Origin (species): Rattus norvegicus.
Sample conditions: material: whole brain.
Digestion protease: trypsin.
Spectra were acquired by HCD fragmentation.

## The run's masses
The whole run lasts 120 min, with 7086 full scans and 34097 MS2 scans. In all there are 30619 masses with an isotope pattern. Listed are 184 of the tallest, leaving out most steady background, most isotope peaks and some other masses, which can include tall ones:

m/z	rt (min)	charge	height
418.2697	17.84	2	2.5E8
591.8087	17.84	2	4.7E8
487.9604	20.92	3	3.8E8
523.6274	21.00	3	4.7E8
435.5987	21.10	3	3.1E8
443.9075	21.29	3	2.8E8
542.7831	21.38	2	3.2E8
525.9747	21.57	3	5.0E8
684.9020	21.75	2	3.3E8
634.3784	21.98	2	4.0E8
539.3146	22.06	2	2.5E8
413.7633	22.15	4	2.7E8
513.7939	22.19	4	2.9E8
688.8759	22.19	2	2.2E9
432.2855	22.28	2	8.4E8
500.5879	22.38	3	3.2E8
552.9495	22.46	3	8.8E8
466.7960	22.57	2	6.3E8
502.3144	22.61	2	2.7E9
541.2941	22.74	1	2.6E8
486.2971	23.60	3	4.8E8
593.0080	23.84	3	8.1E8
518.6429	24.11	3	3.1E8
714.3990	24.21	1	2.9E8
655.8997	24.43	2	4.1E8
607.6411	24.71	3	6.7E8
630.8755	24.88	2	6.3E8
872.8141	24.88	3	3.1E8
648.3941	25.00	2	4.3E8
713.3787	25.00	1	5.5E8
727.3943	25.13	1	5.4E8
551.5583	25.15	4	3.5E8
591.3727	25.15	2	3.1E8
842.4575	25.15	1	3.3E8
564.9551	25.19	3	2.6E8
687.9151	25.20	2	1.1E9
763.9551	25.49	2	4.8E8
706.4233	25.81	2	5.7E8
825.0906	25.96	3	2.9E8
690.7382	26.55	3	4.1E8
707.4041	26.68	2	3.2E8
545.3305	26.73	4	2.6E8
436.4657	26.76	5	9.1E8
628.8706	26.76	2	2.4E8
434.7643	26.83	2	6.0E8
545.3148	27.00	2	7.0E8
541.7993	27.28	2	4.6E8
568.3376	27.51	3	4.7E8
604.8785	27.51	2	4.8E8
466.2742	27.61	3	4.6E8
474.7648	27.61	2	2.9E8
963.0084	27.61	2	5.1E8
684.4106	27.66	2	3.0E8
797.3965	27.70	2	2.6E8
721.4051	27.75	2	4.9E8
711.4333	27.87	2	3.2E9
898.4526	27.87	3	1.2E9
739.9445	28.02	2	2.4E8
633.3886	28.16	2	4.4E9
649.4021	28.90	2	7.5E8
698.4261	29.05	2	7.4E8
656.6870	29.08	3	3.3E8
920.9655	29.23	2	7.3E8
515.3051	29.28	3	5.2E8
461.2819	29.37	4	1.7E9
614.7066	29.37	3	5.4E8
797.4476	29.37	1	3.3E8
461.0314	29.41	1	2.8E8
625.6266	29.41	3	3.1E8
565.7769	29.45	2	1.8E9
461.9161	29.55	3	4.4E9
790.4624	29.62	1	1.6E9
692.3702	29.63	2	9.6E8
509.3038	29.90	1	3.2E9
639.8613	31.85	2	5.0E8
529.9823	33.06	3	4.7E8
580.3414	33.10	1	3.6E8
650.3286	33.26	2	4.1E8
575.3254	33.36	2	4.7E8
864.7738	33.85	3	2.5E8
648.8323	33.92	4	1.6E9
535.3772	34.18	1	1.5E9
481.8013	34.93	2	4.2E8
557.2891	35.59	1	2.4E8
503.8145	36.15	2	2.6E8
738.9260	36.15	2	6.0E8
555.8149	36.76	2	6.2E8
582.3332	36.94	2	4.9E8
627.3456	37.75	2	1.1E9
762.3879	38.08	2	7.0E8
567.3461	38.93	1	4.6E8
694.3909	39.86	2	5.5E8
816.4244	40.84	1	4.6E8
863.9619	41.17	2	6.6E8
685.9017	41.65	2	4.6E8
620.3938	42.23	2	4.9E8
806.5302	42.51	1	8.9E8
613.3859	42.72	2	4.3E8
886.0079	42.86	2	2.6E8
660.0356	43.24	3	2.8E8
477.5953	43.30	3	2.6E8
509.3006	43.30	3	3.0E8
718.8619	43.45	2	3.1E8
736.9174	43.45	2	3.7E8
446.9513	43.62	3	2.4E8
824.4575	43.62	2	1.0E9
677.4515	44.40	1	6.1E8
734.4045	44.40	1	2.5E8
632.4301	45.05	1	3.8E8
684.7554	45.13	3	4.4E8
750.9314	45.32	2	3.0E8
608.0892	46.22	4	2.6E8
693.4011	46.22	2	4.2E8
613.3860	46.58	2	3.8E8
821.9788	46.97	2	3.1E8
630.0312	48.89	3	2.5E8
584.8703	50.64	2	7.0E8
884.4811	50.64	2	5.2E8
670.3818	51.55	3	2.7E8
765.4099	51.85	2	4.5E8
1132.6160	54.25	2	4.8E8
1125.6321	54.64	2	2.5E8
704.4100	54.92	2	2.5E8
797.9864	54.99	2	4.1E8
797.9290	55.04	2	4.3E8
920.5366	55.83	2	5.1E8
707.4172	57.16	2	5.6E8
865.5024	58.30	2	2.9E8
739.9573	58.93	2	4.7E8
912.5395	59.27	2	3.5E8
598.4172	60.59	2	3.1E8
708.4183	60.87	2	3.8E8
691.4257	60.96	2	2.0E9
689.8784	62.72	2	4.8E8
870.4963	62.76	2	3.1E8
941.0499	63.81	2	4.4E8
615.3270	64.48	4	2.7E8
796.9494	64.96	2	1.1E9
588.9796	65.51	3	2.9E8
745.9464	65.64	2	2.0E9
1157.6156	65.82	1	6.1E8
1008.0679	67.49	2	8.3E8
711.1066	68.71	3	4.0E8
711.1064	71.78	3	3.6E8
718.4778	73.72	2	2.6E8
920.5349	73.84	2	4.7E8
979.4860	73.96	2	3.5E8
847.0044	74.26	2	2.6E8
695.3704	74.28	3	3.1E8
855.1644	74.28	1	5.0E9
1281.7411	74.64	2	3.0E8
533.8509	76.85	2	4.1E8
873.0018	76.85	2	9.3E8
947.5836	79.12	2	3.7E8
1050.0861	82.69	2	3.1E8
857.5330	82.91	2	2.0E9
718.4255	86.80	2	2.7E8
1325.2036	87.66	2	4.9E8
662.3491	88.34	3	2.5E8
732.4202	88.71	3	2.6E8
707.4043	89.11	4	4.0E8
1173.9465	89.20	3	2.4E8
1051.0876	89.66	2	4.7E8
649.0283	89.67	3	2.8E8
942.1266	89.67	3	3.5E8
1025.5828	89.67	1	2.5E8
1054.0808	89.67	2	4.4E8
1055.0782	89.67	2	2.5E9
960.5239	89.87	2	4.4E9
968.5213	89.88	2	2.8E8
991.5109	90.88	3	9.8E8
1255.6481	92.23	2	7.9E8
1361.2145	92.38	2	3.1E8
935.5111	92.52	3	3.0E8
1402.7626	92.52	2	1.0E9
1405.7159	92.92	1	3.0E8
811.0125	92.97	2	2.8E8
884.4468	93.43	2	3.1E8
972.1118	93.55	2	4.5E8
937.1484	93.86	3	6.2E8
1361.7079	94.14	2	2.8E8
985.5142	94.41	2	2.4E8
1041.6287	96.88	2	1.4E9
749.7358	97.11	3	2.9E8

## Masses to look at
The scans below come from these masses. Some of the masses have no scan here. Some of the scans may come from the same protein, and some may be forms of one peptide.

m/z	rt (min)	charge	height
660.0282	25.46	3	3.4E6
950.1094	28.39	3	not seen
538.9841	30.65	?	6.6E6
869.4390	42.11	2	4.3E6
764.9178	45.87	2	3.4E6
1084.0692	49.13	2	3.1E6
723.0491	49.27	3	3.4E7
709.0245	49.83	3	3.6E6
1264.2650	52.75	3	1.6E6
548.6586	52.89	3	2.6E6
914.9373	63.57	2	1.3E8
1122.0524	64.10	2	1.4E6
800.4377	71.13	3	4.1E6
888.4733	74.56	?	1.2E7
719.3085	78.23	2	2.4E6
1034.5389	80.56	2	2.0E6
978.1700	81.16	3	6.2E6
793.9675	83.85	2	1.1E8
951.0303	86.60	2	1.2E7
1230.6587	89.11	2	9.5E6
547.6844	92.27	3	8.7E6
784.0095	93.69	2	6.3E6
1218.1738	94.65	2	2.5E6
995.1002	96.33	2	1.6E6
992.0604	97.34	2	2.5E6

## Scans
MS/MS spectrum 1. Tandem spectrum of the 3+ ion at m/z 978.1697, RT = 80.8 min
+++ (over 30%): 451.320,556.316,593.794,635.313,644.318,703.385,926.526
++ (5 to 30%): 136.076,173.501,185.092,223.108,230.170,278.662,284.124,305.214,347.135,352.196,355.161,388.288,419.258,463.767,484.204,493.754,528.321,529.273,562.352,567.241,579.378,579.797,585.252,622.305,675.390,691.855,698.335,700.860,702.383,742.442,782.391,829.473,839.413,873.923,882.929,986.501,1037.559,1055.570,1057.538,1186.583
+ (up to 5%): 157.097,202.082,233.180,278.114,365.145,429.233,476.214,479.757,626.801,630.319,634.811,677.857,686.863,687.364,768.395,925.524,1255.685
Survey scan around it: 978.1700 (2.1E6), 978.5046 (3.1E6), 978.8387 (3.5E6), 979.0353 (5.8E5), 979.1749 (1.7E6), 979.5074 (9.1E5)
Possible sequences: {"[TMTpro]-NHFPGEAETLYNSLEPSYQK[TMTpro]": "99%"}
Identified fragments: 451.320 y1, 579.378 y2, 742.442 y3, 829.473 y4, 926.526 y5, 463.767 y5++, 1055.570 y6, 1255.685 y8, 419.258 b1, 556.316 b2, 278.662 b2++, 703.385 b3, 352.196 b3++, 429.233 b5++, 986.501 b6, 493.754 b6++, 1057.538 b7, 529.273 b7++, 1186.583 b8, 593.794 b8++, 644.318 b9++, 700.860 b10++, 782.391 b11++, 839.413 b12++, 882.929 b13++, 562.352 y2-NH3, 1037.559 y6-H2O, 635.313 b9-H2O++, 691.855 b10-H2O++, 873.923 b13-H2O++, 528.321 a2, 675.390 a3, 157.097 internal-PS-CO, 185.092 internal-PS, 202.082 internal-NS, 278.114 internal-YN, 284.124 internal-PGE, 347.135 internal-YNS-H2O, 355.161 internal-PGEA, 365.145 internal-YNS, 476.214 internal-PSYQ, 484.204 internal-PGEAE, 585.252 internal-PGEAET, 136.076 Y immonium, 305.214 tag ion

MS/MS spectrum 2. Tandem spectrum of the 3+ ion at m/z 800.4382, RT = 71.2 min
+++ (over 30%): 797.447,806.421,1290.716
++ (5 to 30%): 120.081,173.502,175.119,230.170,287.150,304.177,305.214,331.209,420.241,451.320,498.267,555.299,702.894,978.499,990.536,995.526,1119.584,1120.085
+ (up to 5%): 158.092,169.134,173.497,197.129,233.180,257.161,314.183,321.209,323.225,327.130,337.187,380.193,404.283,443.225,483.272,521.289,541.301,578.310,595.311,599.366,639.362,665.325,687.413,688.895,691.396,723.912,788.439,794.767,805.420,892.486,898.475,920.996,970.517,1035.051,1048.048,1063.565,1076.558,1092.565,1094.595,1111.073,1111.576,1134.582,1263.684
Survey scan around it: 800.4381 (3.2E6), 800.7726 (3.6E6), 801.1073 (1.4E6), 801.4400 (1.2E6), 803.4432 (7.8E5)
Possible sequences: {"[TMTpro]-DTGLDFRPVVPPANGVEGVR": "99%"}
Identified fragments: 175.119 y1, 331.209 y3, 898.475 y9, 995.526 y10, 498.267 y10++, 1094.595 y11, 1290.716 y13, 723.912 y14++, 797.447 y15++, 990.536 y19++, 420.241 b1, 521.289 b2, 578.310 b3, 691.396 b4, 806.421 b5, 555.299 b7++, 702.894 b10++, 892.486 b14++, 920.996 b15++, 1035.051 b17++, 1063.565 b18++, 158.092 y1-NH3, 257.161 y2-NH3, 314.183 y3-NH3, 443.225 y4-NH3, 978.499 y10-NH3, 788.439 y15-H2O++, 1092.565 b7-NH3, 595.311 b8-NH3++, 794.767 parent-NH3+++, 169.134 internal-PV-CO, 197.129 internal-PV, 304.177 internal-FR, 380.193 internal-PPAN, 120.081 F immonium, 305.214 tag ion

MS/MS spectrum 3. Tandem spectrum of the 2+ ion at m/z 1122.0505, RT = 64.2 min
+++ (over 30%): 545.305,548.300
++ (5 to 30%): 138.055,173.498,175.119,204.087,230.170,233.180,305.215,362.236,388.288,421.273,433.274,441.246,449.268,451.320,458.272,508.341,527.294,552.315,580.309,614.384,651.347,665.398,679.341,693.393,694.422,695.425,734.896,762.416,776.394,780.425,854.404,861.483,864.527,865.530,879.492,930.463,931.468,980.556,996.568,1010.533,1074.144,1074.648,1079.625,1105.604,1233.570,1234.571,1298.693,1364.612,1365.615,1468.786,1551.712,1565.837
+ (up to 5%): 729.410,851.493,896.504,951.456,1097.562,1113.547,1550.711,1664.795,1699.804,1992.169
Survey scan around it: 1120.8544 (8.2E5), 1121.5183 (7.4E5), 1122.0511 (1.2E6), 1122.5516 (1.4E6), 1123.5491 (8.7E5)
Possible sequences: {"[TMTpro]-GSMISVMSSEGNVDSPVSR": "99%"}
Identified fragments: 175.119 y1, 458.272 y4, 545.305 y5, 930.463 y9, 1233.570 y12, 1364.612 y13, 1550.711 y15, 362.236 b1, 449.268 b2, 580.309 b3, 693.393 b4, 780.425 b5, 879.492 b6, 1010.533 b7, 1097.562 b8, 441.246 y4-NH3, 527.294 y5-H2O, 762.416 b5-H2O, 861.483 b6-H2O, 421.273 a2, 552.315 a3, 665.398 a4, 851.493 a6, 1113.547 parent-NH3++, 305.215 tag ion, 931.468 y9 M+1, 1234.571 y12 M+1, 1365.615 y13 M+1

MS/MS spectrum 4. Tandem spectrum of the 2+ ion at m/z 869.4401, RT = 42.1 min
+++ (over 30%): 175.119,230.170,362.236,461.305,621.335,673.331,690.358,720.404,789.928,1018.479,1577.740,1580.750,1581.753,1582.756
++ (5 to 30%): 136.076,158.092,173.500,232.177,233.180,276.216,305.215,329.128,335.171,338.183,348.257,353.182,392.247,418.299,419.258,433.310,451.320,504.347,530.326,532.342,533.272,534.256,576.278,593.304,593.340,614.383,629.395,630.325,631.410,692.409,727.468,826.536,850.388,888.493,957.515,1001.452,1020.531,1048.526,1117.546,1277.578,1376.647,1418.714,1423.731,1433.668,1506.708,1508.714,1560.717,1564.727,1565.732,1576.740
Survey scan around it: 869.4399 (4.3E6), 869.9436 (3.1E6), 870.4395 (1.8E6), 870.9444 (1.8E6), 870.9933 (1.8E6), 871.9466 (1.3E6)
Possible sequences: {"[TMTpro]-GVC[Carbamidomethyl]VPAC[Carbamidomethyl]PPGTYR": "99%"}
Identified fragments: 175.119 y1, 338.183 y2, 593.304 y5, 690.358 y6, 850.388 y7, 1018.479 y9, 1117.546 y10, 1277.578 y11, 1376.647 y12, 362.236 b1, 461.305 b2, 621.335 b3, 720.404 b4, 888.493 b6, 1048.526 b7, 158.092 y1-NH3, 576.278 y5-NH3, 673.331 y6-NH3, 1001.452 y9-NH3, 433.310 a2, 593.340 a3, 692.409 a4, 1020.531 a7, 329.128 internal-PAC[Carbamidomethyl], 353.182 internal-PPGT, 136.076 Y immonium, 305.215 tag ion

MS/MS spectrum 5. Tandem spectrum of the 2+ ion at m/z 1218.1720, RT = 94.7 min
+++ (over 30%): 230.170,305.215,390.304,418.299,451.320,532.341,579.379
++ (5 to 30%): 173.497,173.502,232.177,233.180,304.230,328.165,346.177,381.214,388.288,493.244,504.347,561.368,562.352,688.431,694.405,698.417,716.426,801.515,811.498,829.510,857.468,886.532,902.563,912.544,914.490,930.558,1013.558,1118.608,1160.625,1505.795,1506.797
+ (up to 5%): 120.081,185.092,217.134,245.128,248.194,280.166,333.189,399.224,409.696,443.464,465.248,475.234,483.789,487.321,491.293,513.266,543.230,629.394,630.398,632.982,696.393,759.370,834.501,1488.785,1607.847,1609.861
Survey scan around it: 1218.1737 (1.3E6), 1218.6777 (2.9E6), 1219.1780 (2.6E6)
Possible sequences: {"[TMTpro]-LNPSLTPFTFVGYDQK[TMTpro]": "99%"}
Identified fragments: 451.320 y1, 579.379 y2, 694.405 y3, 857.468 y4, 914.490 y5, 1013.558 y6, 1160.625 y7, 1505.795 y10, 418.299 b1, 532.341 b2, 629.394 b3, 716.426 b4, 829.510 b5, 930.558 b6, 561.368 y2-H2O, 562.352 y2-NH3, 698.417 b4-H2O, 811.498 b5-H2O, 912.544 b6-H2O, 390.304 a1, 504.347 a2, 688.431 a4, 801.515 a5, 902.563 a6, 185.092 internal-PS, 217.134 internal-PF-CO, 245.128 internal-PF, 328.165 internal-TPF-H2O, 346.177 internal-TPF, 399.224 internal-PSLT, 493.244 internal-PFTF, 120.081 F immonium, 305.215 tag ion

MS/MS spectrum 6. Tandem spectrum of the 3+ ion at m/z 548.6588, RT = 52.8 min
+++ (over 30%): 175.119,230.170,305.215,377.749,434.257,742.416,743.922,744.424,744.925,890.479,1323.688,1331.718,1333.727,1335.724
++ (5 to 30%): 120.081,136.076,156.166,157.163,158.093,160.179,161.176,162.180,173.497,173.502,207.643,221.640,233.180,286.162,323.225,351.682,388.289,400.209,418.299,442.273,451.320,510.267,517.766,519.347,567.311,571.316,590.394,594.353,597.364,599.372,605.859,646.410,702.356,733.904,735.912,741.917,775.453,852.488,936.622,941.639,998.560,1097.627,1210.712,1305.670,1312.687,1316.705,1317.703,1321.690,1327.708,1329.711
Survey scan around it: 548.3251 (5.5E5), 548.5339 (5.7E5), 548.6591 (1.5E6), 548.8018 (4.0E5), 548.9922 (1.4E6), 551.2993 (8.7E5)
Possible sequences: {"[TMTpro]-EIVEDFK[TMTpro]R": "99%"}
Identified fragments: 175.119 y1, 377.749 y3++, 998.560 y5, 1097.627 y6, 1210.712 y7, 605.859 y7++, 434.257 b1, 646.410 b3, 775.453 b4, 890.479 b5, 158.093 y1-NH3, 590.394 y2-NH3, 852.488 y4-NH3, 519.347 a2, 120.081 F immonium, 305.215 tag ion

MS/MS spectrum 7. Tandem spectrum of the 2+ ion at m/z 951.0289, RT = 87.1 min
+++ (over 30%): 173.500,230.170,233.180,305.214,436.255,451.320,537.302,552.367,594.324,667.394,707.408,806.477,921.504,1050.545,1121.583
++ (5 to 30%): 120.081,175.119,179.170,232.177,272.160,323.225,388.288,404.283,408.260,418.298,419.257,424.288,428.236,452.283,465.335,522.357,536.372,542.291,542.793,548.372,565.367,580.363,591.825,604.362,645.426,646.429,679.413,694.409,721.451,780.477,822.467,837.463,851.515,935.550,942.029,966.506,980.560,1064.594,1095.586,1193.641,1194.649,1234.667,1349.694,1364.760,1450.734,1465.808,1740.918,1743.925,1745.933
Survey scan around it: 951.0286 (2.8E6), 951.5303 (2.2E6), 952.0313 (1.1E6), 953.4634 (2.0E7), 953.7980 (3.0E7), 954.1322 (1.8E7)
Possible sequences: {"[TMTpro]-MTGLVDEAIDTK[TMTpro]": "99%"}
Identified fragments: 451.320 y1, 552.367 y2, 667.394 y3, 780.477 y4, 851.515 y5, 980.560 y6, 1095.586 y7, 1194.649 y8, 1364.760 y10, 1465.808 y11, 436.255 b1, 537.302 b2, 594.324 b3, 707.408 b4, 806.477 b5, 921.504 b6, 1050.545 b7, 1121.583 b8, 1234.667 b9, 1349.694 b10, 1450.734 b11, 408.260 a1, 679.413 a4, 942.029 parent-H2O++, 272.160 internal-TGL, 305.214 tag ion

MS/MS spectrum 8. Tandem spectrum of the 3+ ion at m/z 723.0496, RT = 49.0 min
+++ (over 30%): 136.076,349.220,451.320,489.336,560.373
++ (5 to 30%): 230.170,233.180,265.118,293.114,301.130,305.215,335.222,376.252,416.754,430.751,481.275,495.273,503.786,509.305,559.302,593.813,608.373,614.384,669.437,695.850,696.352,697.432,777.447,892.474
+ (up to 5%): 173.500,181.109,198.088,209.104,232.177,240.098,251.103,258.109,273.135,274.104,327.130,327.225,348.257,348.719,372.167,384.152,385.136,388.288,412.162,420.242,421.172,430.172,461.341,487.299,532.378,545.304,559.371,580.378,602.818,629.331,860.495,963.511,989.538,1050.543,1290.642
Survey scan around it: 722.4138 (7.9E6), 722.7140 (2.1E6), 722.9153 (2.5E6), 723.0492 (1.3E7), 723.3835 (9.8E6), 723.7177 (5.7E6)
Possible sequences: {"[TMTpro]-AIAHYEQSADYYK[TMTpro]": "99%"}
Identified fragments: 451.320 y1, 614.384 y2, 777.447 y3, 892.474 y4, 963.511 y5, 1050.543 y6, 376.252 b1, 489.336 b2, 560.373 b3, 697.432 b4, 349.220 b4++, 860.495 b5, 430.751 b5++, 989.538 b6, 495.273 b6++, 559.302 b7++, 602.818 b8++, 695.850 b10++, 593.813 b8-H2O++, 629.331 b9-H2O++, 348.257 a1, 461.341 a2, 532.378 a3, 669.437 a4, 181.109 internal-AH-CO, 209.104 internal-AH, 240.098 internal-EQ-H2O, 258.109 internal-EQ, 265.118 internal-YE-CO, 273.135 internal-HY-CO, 274.104 internal-SAD, 293.114 internal-YE, 301.130 internal-HY, 372.167 internal-AHY, 412.162 internal-HYE-H2O, 421.172 internal-YEQ, 430.172 internal-HYE, 136.076 Y immonium, 305.215 tag ion, 696.352 b10++ M+1

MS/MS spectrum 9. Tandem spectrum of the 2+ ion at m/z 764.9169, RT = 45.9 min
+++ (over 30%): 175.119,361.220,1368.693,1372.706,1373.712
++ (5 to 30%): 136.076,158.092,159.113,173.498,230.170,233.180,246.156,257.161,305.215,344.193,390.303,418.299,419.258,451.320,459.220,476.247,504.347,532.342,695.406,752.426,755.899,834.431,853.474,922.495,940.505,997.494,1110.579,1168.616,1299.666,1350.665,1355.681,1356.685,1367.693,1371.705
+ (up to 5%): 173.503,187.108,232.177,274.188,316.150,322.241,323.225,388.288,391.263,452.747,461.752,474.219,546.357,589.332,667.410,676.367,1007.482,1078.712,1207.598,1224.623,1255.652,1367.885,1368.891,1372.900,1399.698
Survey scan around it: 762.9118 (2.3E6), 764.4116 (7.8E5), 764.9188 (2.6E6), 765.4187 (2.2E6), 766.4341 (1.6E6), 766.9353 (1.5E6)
Possible sequences: {"[TMTpro]-NLYGTSIDSVR": "99%"}
Identified fragments: 175.119 y1, 274.188 y2, 361.220 y3, 476.247 y4, 589.332 y5, 676.367 y6, 834.431 y8, 997.494 y9, 1110.579 y10, 419.258 b1, 532.342 b2, 695.406 b3, 752.426 b4, 853.474 b5, 940.505 b6, 1168.616 b8, 1255.652 b9, 158.092 y1-NH3, 257.161 y2-NH3, 344.193 y3-NH3, 459.220 y4-NH3, 922.495 b6-H2O, 391.263 a1, 504.347 a2, 667.410 a3, 159.113 internal-SV-CO, 187.108 internal-SV, 316.150 internal-SID, 136.076 Y immonium, 305.215 tag ion

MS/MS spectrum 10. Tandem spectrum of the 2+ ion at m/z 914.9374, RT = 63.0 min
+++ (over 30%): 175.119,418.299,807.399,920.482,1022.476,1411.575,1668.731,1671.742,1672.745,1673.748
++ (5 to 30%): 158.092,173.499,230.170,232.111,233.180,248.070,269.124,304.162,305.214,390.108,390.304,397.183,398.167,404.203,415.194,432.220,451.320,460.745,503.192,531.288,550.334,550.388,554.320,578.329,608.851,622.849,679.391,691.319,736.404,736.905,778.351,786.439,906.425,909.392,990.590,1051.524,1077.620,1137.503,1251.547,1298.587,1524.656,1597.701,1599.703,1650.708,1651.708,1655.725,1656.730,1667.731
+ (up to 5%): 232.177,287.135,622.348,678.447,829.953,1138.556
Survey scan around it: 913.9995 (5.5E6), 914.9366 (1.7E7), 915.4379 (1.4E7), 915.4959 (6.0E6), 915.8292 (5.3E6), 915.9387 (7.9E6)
Possible sequences: {"[TMTpro]-LC[Carbamidomethyl]NDLMSC[Carbamidomethyl]VQER": "99%"}
Identified fragments: 175.119 y1, 304.162 y2, 432.220 y3, 531.288 y4, 691.319 y5, 778.351 y6, 909.392 y7, 1022.476 y8, 1137.503 y9, 1251.547 y10, 1411.575 y11, 418.299 b1, 578.329 b2, 807.399 b4, 920.482 b5, 1051.524 b6, 1138.556 b7, 1298.587 b8, 158.092 y1-NH3, 287.135 y2-NH3, 415.194 y3-NH3, 390.304 a1, 550.334 a2, 906.425 parent-NH3++, 248.070 internal-SC[Carbamidomethyl], 390.108 internal-C[Carbamidomethyl]ND, 503.192 internal-C[Carbamidomethyl]NDL, 305.214 tag ion

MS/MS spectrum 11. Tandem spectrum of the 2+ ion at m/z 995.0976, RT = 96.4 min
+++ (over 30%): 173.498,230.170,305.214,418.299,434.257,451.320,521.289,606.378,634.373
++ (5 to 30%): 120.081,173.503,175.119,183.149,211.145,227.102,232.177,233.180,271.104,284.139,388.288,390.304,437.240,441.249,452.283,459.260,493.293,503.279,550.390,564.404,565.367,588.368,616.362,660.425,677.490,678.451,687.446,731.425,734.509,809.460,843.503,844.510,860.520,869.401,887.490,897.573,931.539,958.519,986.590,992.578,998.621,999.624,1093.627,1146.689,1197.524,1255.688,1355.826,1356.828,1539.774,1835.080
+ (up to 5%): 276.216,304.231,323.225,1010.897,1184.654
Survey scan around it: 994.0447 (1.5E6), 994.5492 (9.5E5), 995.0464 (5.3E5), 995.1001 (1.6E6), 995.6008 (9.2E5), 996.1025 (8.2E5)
Possible sequences: {"[TMTpro]-ESIPLFTYGLIK[TMTpro]": "99%"}
Identified fragments: 451.320 y1, 564.404 y2, 677.490 y3, 734.509 y4, 897.573 y5, 998.621 y6, 1355.826 y9, 434.257 b1, 521.289 b2, 634.373 b3, 731.425 b4, 844.510 b5, 1255.688 b8, 503.279 b2-H2O, 616.362 b3-H2O, 493.293 a2, 606.378 a3, 986.590 parent-NH3++, 183.149 internal-IP-CO, 211.145 internal-IP, 459.260 internal-PLFT, 120.081 F immonium, 305.214 tag ion, 999.624 y6 M+1

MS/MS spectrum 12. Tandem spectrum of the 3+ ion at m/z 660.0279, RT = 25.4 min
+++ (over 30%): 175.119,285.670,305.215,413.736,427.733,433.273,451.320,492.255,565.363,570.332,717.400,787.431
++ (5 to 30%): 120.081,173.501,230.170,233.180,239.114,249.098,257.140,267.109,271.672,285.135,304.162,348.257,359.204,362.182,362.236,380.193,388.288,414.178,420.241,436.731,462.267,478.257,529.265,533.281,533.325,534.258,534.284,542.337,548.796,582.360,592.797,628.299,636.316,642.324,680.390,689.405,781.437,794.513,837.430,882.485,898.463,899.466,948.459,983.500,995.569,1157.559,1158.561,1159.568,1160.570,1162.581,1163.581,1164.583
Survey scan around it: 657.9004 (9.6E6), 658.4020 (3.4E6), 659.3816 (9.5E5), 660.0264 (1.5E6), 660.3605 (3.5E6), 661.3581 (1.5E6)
Possible sequences: {"[TMTpro]-GAHFHEITTDNK[TMTpro]": "99%"}
Identified fragments: 451.320 y1, 565.363 y2, 680.390 y3, 781.437 y4, 882.485 y5, 995.569 y6, 362.236 b1, 433.273 b2, 570.332 b3, 285.670 b3++, 717.400 b4, 359.204 b4++, 427.733 b5++, 983.500 b6, 492.255 b6++, 548.796 b7++, 542.337 a3, 689.405 a4, 239.114 internal-HE-CO, 249.098 internal-HE-H2O, 257.140 internal-HF-CO, 267.109 internal-HE, 285.135 internal-HF, 362.182 internal-HEI-H2O, 380.193 internal-HEI, 414.178 internal-FHE, 120.081 F immonium, 305.215 tag ion

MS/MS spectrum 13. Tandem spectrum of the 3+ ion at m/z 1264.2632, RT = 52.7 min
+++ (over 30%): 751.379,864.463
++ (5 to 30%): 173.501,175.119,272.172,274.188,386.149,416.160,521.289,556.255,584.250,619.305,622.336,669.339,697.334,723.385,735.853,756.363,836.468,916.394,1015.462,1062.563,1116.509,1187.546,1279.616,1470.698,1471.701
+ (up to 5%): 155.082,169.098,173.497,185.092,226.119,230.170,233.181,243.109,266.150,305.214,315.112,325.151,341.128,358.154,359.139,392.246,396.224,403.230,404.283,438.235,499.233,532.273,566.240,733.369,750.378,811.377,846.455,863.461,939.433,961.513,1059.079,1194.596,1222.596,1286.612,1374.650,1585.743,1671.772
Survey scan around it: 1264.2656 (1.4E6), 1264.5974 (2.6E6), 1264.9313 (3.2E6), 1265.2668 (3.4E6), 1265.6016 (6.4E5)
Possible sequences: {"[TMTpro]-SETEIPTC[Carbamidomethyl]GPALNQSTESNPSVATVC[Carbamidomethyl]HSEEVR": "99%"}
Identified fragments: 175.119 y1, 274.188 y2, 403.230 y3, 532.273 y4, 619.305 y5, 756.363 y6, 916.394 y7, 1015.462 y8, 1116.509 y9, 1187.546 y10, 1286.612 y11, 1470.698 y13, 735.853 y13++, 1671.772 y15, 392.246 b1, 521.289 b2, 622.336 b3, 751.379 b4, 864.463 b5, 961.513 b6, 1062.563 b7, 1222.596 b8, 1279.616 b9, 499.233 y8-H2O++, 733.369 b4-H2O, 846.455 b5-H2O, 723.385 a4, 836.468 a5, 1194.596 a8, 155.082 internal-GP, 169.098 internal-PA, 185.092 internal-PS, 226.119 internal-GPA, 243.109 internal-NQ, 315.112 internal-C[Carbamidomethyl]GP, 341.128 internal-PTC[Carbamidomethyl]-H2O, 359.139 internal-PTC[Carbamidomethyl], 386.149 internal-C[Carbamidomethyl]GPA, 396.224 internal-PALN, 416.160 internal-PTC[Carbamidomethyl]G, 584.250 internal-PTC[Carbamidomethyl]GPA, 305.214 tag ion, 1471.701 y13 M+1

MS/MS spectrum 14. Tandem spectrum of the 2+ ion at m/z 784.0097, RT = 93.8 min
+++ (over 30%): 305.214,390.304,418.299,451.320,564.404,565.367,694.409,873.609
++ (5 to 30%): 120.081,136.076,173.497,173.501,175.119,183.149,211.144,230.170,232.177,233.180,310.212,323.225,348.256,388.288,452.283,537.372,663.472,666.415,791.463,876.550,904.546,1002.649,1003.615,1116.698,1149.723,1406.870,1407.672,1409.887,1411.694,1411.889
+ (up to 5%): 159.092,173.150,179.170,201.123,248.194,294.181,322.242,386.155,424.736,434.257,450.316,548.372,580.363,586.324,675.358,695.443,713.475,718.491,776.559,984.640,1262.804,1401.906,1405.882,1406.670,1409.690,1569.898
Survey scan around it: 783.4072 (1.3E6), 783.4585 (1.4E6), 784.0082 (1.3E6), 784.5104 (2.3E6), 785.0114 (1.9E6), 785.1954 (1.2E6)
Possible sequences: {"[TMTpro]-LFEPLVIK[TMTpro]": "99%"}
Identified fragments: 451.320 y1, 564.404 y2, 663.472 y3, 776.559 y4, 873.609 y5, 1002.649 y6, 1149.723 y7, 418.299 b1, 565.367 b2, 694.409 b3, 791.463 b4, 904.546 b5, 1003.615 b6, 1116.698 b7, 984.640 y6-H2O, 390.304 a1, 537.372 a2, 666.415 a3, 876.550 a5, 183.149 internal-PL-CO, 211.144 internal-PL, 310.212 internal-PLV, 120.081 F immonium, 305.214 tag ion

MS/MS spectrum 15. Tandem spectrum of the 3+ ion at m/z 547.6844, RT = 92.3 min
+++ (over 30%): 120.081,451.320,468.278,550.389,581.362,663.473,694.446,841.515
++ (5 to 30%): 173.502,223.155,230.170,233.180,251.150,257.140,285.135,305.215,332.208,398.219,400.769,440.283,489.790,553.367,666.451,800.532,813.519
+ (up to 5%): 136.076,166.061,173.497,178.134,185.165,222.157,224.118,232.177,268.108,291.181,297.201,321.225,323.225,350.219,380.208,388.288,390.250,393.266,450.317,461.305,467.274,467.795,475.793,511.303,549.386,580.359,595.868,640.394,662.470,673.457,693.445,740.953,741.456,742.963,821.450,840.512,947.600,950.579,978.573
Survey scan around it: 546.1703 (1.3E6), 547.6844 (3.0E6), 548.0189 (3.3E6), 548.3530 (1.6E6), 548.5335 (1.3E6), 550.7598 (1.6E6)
Possible sequences: {"[TMTpro]-YLLFHLVK[TMTpro]": "99%"}
Identified fragments: 451.320 y1, 550.389 y2, 663.473 y3, 800.532 y4, 400.769 y4++, 947.600 y5, 468.278 b1, 581.362 b2, 694.446 b3, 841.515 b4, 978.573 b5, 489.790 b5++, 595.868 b7++, 440.283 a1, 553.367 a2, 666.451 a3, 813.519 a4, 950.579 a5, 223.155 internal-HL-CO, 251.150 internal-HL, 257.140 internal-FH-CO, 285.135 internal-FH, 350.219 internal-HLV, 398.219 internal-LFH, 511.303 internal-LLFH, 120.081 F immonium, 136.076 Y immonium, 305.215 tag ion

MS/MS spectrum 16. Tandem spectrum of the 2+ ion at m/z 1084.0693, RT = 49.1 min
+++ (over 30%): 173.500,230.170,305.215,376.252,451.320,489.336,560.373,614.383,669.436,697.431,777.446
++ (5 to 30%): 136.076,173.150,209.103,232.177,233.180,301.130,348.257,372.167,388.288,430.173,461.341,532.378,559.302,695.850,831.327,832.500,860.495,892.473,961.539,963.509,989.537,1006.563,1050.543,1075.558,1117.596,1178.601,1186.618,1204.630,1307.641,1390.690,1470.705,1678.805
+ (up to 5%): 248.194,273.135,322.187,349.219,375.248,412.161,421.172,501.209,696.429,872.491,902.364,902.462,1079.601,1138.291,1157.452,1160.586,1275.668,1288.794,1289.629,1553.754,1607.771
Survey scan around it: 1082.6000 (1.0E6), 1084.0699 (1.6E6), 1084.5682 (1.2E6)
Same neutral mass as scan 8, in a different charge state and at about the same time. The peaks in common include scan 8's b7++, b10++, y1, y2, y3, y4, y5 and y6.
Possible sequences: {"[TMTpro]-AIAHYEQSADYYK[TMTpro]": "99%"}
Identified fragments: 451.320 y1, 614.383 y2, 777.446 y3, 892.473 y4, 963.509 y5, 1050.543 y6, 1178.601 y7, 1307.641 y8, 1470.705 y9, 1607.771 y10, 1678.805 y11, 376.252 b1, 489.336 b2, 560.373 b3, 697.431 b4, 860.495 b5, 989.537 b6, 1117.596 b7, 559.302 b7++, 1204.630 b8, 1275.668 b9, 1390.690 b10, 695.850 b10++, 1553.754 b11, 1160.586 y7-H2O, 1289.629 y8-H2O, 1186.618 b8-H2O, 348.257 a1, 461.341 a2, 532.378 a3, 669.436 a4, 832.500 a5, 961.539 a6, 1075.558 parent-NH3++, 209.103 internal-AH, 273.135 internal-HY-CO, 301.130 internal-HY, 322.187 internal-IAH, 372.167 internal-AHY, 412.161 internal-HYE-H2O, 421.172 internal-YEQ, 430.173 internal-HYE, 501.209 internal-AHYE, 136.076 Y immonium, 305.215 tag ion

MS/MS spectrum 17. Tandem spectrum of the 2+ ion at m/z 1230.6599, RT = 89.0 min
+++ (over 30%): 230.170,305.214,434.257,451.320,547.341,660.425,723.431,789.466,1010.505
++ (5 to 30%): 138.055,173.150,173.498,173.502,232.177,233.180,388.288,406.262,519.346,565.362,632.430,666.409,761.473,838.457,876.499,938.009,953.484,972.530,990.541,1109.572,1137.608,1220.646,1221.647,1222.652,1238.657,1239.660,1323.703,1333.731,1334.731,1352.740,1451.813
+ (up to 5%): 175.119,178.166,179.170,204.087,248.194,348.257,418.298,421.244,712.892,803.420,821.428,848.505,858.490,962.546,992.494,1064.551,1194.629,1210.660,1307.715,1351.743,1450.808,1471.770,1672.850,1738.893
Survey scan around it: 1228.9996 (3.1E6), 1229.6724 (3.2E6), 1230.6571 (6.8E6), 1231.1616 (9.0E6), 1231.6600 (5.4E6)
Possible sequences: {"[TMTpro]-ELLESNFTLVGDDGTNK[TMTpro]": "99%"}
Identified fragments: 451.320 y1, 565.362 y2, 666.409 y3, 723.431 y4, 838.457 y5, 953.484 y6, 1010.505 y7, 1109.572 y8, 1222.652 y9, 1323.703 y10, 434.257 b1, 547.341 b2, 660.425 b3, 789.466 b4, 876.499 b5, 990.541 b6, 1137.608 b7, 1238.657 b8, 1351.743 b9, 1450.808 b10, 821.428 y5-NH3, 992.494 y7-H2O, 858.490 b5-H2O, 972.530 b6-H2O, 1220.646 b8-H2O, 1333.731 b9-H2O, 406.262 a1, 519.346 a2, 632.430 a3, 761.473 a4, 848.505 a5, 962.546 a6, 1210.660 a8, 1221.647 parent-H2O++, 305.214 tag ion, 1239.660 b8 M+1, 1334.731 b9-H2O M+1, 1451.813 b10 M+1

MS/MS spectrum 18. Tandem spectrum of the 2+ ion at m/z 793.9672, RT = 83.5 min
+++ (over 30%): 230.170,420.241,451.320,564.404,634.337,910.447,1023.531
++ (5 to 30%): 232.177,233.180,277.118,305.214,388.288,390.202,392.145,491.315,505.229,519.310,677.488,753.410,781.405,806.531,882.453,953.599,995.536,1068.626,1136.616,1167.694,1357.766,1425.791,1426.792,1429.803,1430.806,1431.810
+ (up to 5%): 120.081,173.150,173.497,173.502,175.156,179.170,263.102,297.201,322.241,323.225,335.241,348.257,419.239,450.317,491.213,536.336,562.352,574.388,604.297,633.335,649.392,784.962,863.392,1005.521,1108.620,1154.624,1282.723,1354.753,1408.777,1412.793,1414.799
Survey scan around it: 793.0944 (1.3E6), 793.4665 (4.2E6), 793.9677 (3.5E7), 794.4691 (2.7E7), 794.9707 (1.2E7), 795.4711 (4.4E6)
Possible sequences: {"[TMTpro]-DVDFELIK[TMTpro]": "99%"}
Identified fragments: 451.320 y1, 564.404 y2, 677.488 y3, 806.531 y4, 953.599 y5, 1068.626 y6, 1167.694 y7, 420.241 b1, 519.310 b2, 634.337 b3, 781.405 b4, 910.447 b5, 1023.531 b6, 1136.616 b7, 1005.521 b6-H2O, 491.315 a2, 753.410 a4, 882.453 a5, 995.536 a6, 1108.620 a7, 784.962 parent-H2O++, 263.102 internal-DF, 277.118 internal-FE, 390.202 internal-FEL, 392.145 internal-DFE, 491.213 internal-VDFE, 505.229 internal-DFEL, 120.081 F immonium, 305.214 tag ion

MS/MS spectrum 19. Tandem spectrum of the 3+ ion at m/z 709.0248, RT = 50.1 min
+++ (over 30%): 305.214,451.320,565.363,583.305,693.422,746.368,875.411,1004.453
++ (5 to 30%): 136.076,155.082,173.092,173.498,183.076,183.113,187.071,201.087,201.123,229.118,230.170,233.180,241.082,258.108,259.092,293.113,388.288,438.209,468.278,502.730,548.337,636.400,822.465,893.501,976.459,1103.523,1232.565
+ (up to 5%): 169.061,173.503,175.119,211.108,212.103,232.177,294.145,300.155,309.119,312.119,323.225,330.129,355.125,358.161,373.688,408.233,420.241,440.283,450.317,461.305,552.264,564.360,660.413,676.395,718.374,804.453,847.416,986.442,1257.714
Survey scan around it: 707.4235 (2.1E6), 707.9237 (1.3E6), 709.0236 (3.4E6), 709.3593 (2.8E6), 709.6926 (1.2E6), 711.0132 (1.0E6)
Possible sequences: {"[TMTpro]-YDYEEVEAEGANK[TMTpro]": "99%"}
Identified fragments: 451.320 y1, 565.363 y2, 636.400 y3, 693.422 y4, 822.465 y5, 893.501 y6, 468.278 b1, 583.305 b2, 746.368 b3, 875.411 b4, 1004.453 b5, 1103.523 b6, 1232.565 b7, 548.337 y2-NH3, 676.395 y4-NH3, 804.453 y5-H2O, 986.442 b5-H2O, 440.283 a1, 718.374 a3, 847.416 a4, 976.459 a5, 169.061 internal-EG-H2O, 173.092 internal-EA-CO, 183.076 internal-EA-H2O, 187.071 internal-EG, 201.087 internal-EA, 201.123 internal-EV-CO, 211.108 internal-EV-H2O, 229.118 internal-EV, 241.082 internal-EE-H2O, 258.108 internal-AEG, 259.092 internal-EE, 293.113 internal-YE, 300.155 internal-VEA, 312.119 internal-EAE-H2O, 330.129 internal-EAE, 358.161 internal-EEV, 136.076 Y immonium, 305.214 tag ion

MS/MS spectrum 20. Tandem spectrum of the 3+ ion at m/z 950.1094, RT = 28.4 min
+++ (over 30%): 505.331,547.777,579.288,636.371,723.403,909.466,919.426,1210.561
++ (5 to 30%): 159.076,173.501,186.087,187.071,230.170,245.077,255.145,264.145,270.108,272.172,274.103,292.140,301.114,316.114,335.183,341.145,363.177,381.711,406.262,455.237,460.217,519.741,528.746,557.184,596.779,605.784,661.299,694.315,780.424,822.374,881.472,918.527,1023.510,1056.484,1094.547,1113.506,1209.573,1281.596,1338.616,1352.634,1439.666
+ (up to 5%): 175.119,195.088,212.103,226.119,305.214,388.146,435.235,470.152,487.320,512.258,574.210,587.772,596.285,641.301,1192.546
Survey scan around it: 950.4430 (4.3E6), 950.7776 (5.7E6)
Possible sequences: {"[TMTpro]-TVMSGENADEASAAPGHPQDGSYPR": "99%"}
Identified fragments: 175.119 y1, 272.172 y2, 435.235 y3, 579.288 y5, 694.315 y6, 822.374 y7, 919.426 y8, 460.217 y8++, 1056.484 y9, 528.746 y9++, 1113.506 y10, 1210.561 y11, 605.784 y11++, 1281.596 y12, 641.301 y12++, 1352.634 y13, 1439.666 y14, 406.262 b1, 505.331 b2, 636.371 b3, 723.403 b4, 780.424 b5, 909.466 b6, 1023.510 b7, 1094.547 b8, 1209.573 b9, 1338.616 b10, 255.145 y2-NH3, 519.741 y9-H2O++, 596.779 y11-H2O++, 487.320 b2-H2O, 1192.546 b9-NH3, 881.472 a6, 159.076 internal-AS, 186.087 internal-NA, 187.071 internal-GE, 195.088 internal-GH, 226.119 internal-PQ, 245.077 internal-DE, 274.103 internal-SGE, 292.140 internal-PGH, 301.114 internal-GEN, 316.114 internal-ADE, 341.145 internal-PQD, 363.177 internal-HPQ, 388.146 internal-SGEN, 305.214 tag ion

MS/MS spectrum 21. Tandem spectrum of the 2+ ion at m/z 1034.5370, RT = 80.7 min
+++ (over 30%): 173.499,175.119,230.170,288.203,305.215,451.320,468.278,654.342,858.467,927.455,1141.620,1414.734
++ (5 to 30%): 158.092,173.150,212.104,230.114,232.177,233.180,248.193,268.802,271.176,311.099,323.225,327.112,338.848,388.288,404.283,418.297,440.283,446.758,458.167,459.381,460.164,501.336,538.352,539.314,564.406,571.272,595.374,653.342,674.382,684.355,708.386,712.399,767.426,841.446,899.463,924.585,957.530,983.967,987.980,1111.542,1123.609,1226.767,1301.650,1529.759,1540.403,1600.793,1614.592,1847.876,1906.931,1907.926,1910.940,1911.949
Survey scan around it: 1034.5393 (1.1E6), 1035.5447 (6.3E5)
Possible sequences: {"[TMTpro]-YADLC[Carbamidomethyl]PSVPSLSGEIR": "99%"}
Identified fragments: 175.119 y1, 288.203 y2, 674.382 y6, 858.467 y8, 957.530 y9, 1141.620 y11, 1301.650 y12, 1414.734 y13, 1529.759 y14, 1600.793 y15, 468.278 b1, 539.314 b2, 654.342 b3, 767.426 b4, 927.455 b5, 1111.542 b7, 158.092 y1-NH3, 271.176 y2-NH3, 841.446 y8-NH3, 1123.609 y11-H2O, 440.283 a1, 899.463 a5, 571.272 internal-PSLSGE, 305.215 tag ion

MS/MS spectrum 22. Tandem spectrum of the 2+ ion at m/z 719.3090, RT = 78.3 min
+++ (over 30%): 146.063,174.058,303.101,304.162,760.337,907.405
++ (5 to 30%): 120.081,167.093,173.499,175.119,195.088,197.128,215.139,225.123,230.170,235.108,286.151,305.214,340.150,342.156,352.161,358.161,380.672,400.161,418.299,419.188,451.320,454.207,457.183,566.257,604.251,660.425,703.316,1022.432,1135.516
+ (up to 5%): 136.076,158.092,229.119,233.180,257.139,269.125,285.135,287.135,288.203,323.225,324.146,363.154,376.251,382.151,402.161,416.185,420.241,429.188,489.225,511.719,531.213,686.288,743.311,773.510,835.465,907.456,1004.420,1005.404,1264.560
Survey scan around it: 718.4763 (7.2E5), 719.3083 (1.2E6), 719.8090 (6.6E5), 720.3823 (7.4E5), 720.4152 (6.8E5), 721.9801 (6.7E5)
Possible sequences: {"[Acetyl]-MELDFGHFDER": "99%"}
Identified fragments: 175.119 y1, 304.162 y2, 419.188 y3, 566.257 y4, 703.316 y5, 352.161 y5++, 760.337 y6, 380.672 y6++, 907.405 y7, 454.207 y7++, 1022.432 y8, 511.719 y8++, 1135.516 y9, 1264.560 y10, 174.058 b1, 303.101 b2, 416.185 b3, 531.213 b4, 158.092 y1-NH3, 286.151 y2-H2O, 287.135 y2-NH3, 402.161 y3-NH3, 686.288 y5-NH3, 743.311 y6-NH3, 1004.420 y8-H2O, 1005.404 y8-NH3, 146.063 a1, 167.093 internal-GH-CO, 195.088 internal-GH, 229.119 internal-LD, 257.139 internal-HF-CO, 285.135 internal-HF, 340.150 internal-ELD-H2O, 342.156 internal-FGH, 358.161 internal-ELD, 400.161 internal-HFD, 457.183 internal-DFGH, 489.225 internal-FGHF, 120.081 F immonium

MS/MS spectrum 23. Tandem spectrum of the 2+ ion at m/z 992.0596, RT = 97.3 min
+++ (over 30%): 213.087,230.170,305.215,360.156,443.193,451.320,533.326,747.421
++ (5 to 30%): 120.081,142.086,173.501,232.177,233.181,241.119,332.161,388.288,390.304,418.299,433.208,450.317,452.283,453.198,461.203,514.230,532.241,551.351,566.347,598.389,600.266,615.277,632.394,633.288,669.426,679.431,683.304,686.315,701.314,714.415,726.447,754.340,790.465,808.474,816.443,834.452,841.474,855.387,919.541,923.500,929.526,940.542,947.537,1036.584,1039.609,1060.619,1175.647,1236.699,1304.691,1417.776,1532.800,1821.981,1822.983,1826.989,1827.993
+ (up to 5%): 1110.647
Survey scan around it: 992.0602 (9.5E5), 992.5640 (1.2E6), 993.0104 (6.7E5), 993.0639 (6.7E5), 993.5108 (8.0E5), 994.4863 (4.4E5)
Possible sequences: {"[TMTpro]-LDVDSILDELDK[TMTpro]": "99%"}
Identified fragments: 451.320 y1, 566.347 y2, 679.431 y3, 808.474 y4, 923.500 y5, 1036.584 y6, 1236.699 y8, 418.299 b1, 533.326 b2, 632.394 b3, 747.421 b4, 834.452 b5, 947.537 b6, 1060.619 b7, 1175.647 b8, 1304.691 b9, 1417.776 b10, 1532.800 b11, 790.465 y4-H2O, 816.443 b5-H2O, 929.526 b6-H2O, 390.304 a1, 919.541 a6, 305.215 tag ion

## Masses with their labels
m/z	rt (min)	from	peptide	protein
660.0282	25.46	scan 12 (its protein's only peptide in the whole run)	[TMTpro]-GAHFHEITTDNK[TMTpro]	Glra1 (rests on one peptide)
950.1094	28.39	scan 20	[TMTpro]-TVMSGENADEASAAPGHPQDGSYPR	Kcna1
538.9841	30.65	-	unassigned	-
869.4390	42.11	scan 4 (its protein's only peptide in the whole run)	[TMTpro]-GVC[Carbamidomethyl]VPAC[Carbamidomethyl]PPGTYR	Igf1r (rests on one peptide)
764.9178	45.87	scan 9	[TMTpro]-NLYGTSIDSVR	Pals1
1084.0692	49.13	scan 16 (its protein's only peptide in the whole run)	[TMTpro]-AIAHYEQSADYYK[TMTpro]	Napa (or a close relative) (rests on one peptide)
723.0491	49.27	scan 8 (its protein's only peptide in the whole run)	[TMTpro]-AIAHYEQSADYYK[TMTpro]	Napa (or a close relative) (rests on one peptide)
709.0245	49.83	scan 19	[TMTpro]-YDYEEVEAEGANK[TMTpro]	Pgm1
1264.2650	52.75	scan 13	[TMTpro]-SETEIPTC[Carbamidomethyl]GPALNQSTESNPSVATVC[Carbamidomethyl]HSEEVR	Pja2
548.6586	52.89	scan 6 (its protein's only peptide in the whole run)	[TMTpro]-EIVEDFK[TMTpro]R	Atp8a2 (rests on one peptide)
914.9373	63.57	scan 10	[TMTpro]-LC[Carbamidomethyl]NDLMSC[Carbamidomethyl]VQER	Pacsin1
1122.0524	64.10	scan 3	[TMTpro]-GSMISVMSSEGNVDSPVSR	Nf1
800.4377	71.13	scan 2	[TMTpro]-DTGLDFRPVVPPANGVEGVR	Rnf214
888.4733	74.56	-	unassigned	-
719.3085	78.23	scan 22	[Acetyl]-MELDFGHFDER	Dcx
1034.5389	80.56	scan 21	[TMTpro]-YADLC[Carbamidomethyl]PSVPSLSGEIR	Pja2
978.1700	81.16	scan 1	[TMTpro]-NHFPGEAETLYNSLEPSYQK[TMTpro]	Clasp2
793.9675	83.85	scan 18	[TMTpro]-DVDFELIK[TMTpro]	Cct5
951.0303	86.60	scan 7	[TMTpro]-MTGLVDEAIDTK[TMTpro]	Vcl
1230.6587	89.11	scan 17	[TMTpro]-ELLESNFTLVGDDGTNK[TMTpro]	Ccdc47
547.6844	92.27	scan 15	[TMTpro]-YLLFHLVK[TMTpro]	Ndufa9
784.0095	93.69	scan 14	[TMTpro]-LFEPLVIK[TMTpro]	Htt
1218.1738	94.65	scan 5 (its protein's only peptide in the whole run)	[TMTpro]-LNPSLTPFTFVGYDQK[TMTpro]	Ca4 (rests on one peptide)
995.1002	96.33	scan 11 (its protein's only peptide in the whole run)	[TMTpro]-ESIPLFTYGLIK[TMTpro]	Castor2 (rests on one peptide)
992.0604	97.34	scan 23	[TMTpro]-LDVDSILDELDK[TMTpro]	Rpap3

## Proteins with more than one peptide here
- Scans 13 and 21: 2 peptides of E3 ubiquitin-protein ligase Praja-2 (Pja2, Q63364). These scans cover residues 98-129 and 211-226 of its 707 residues.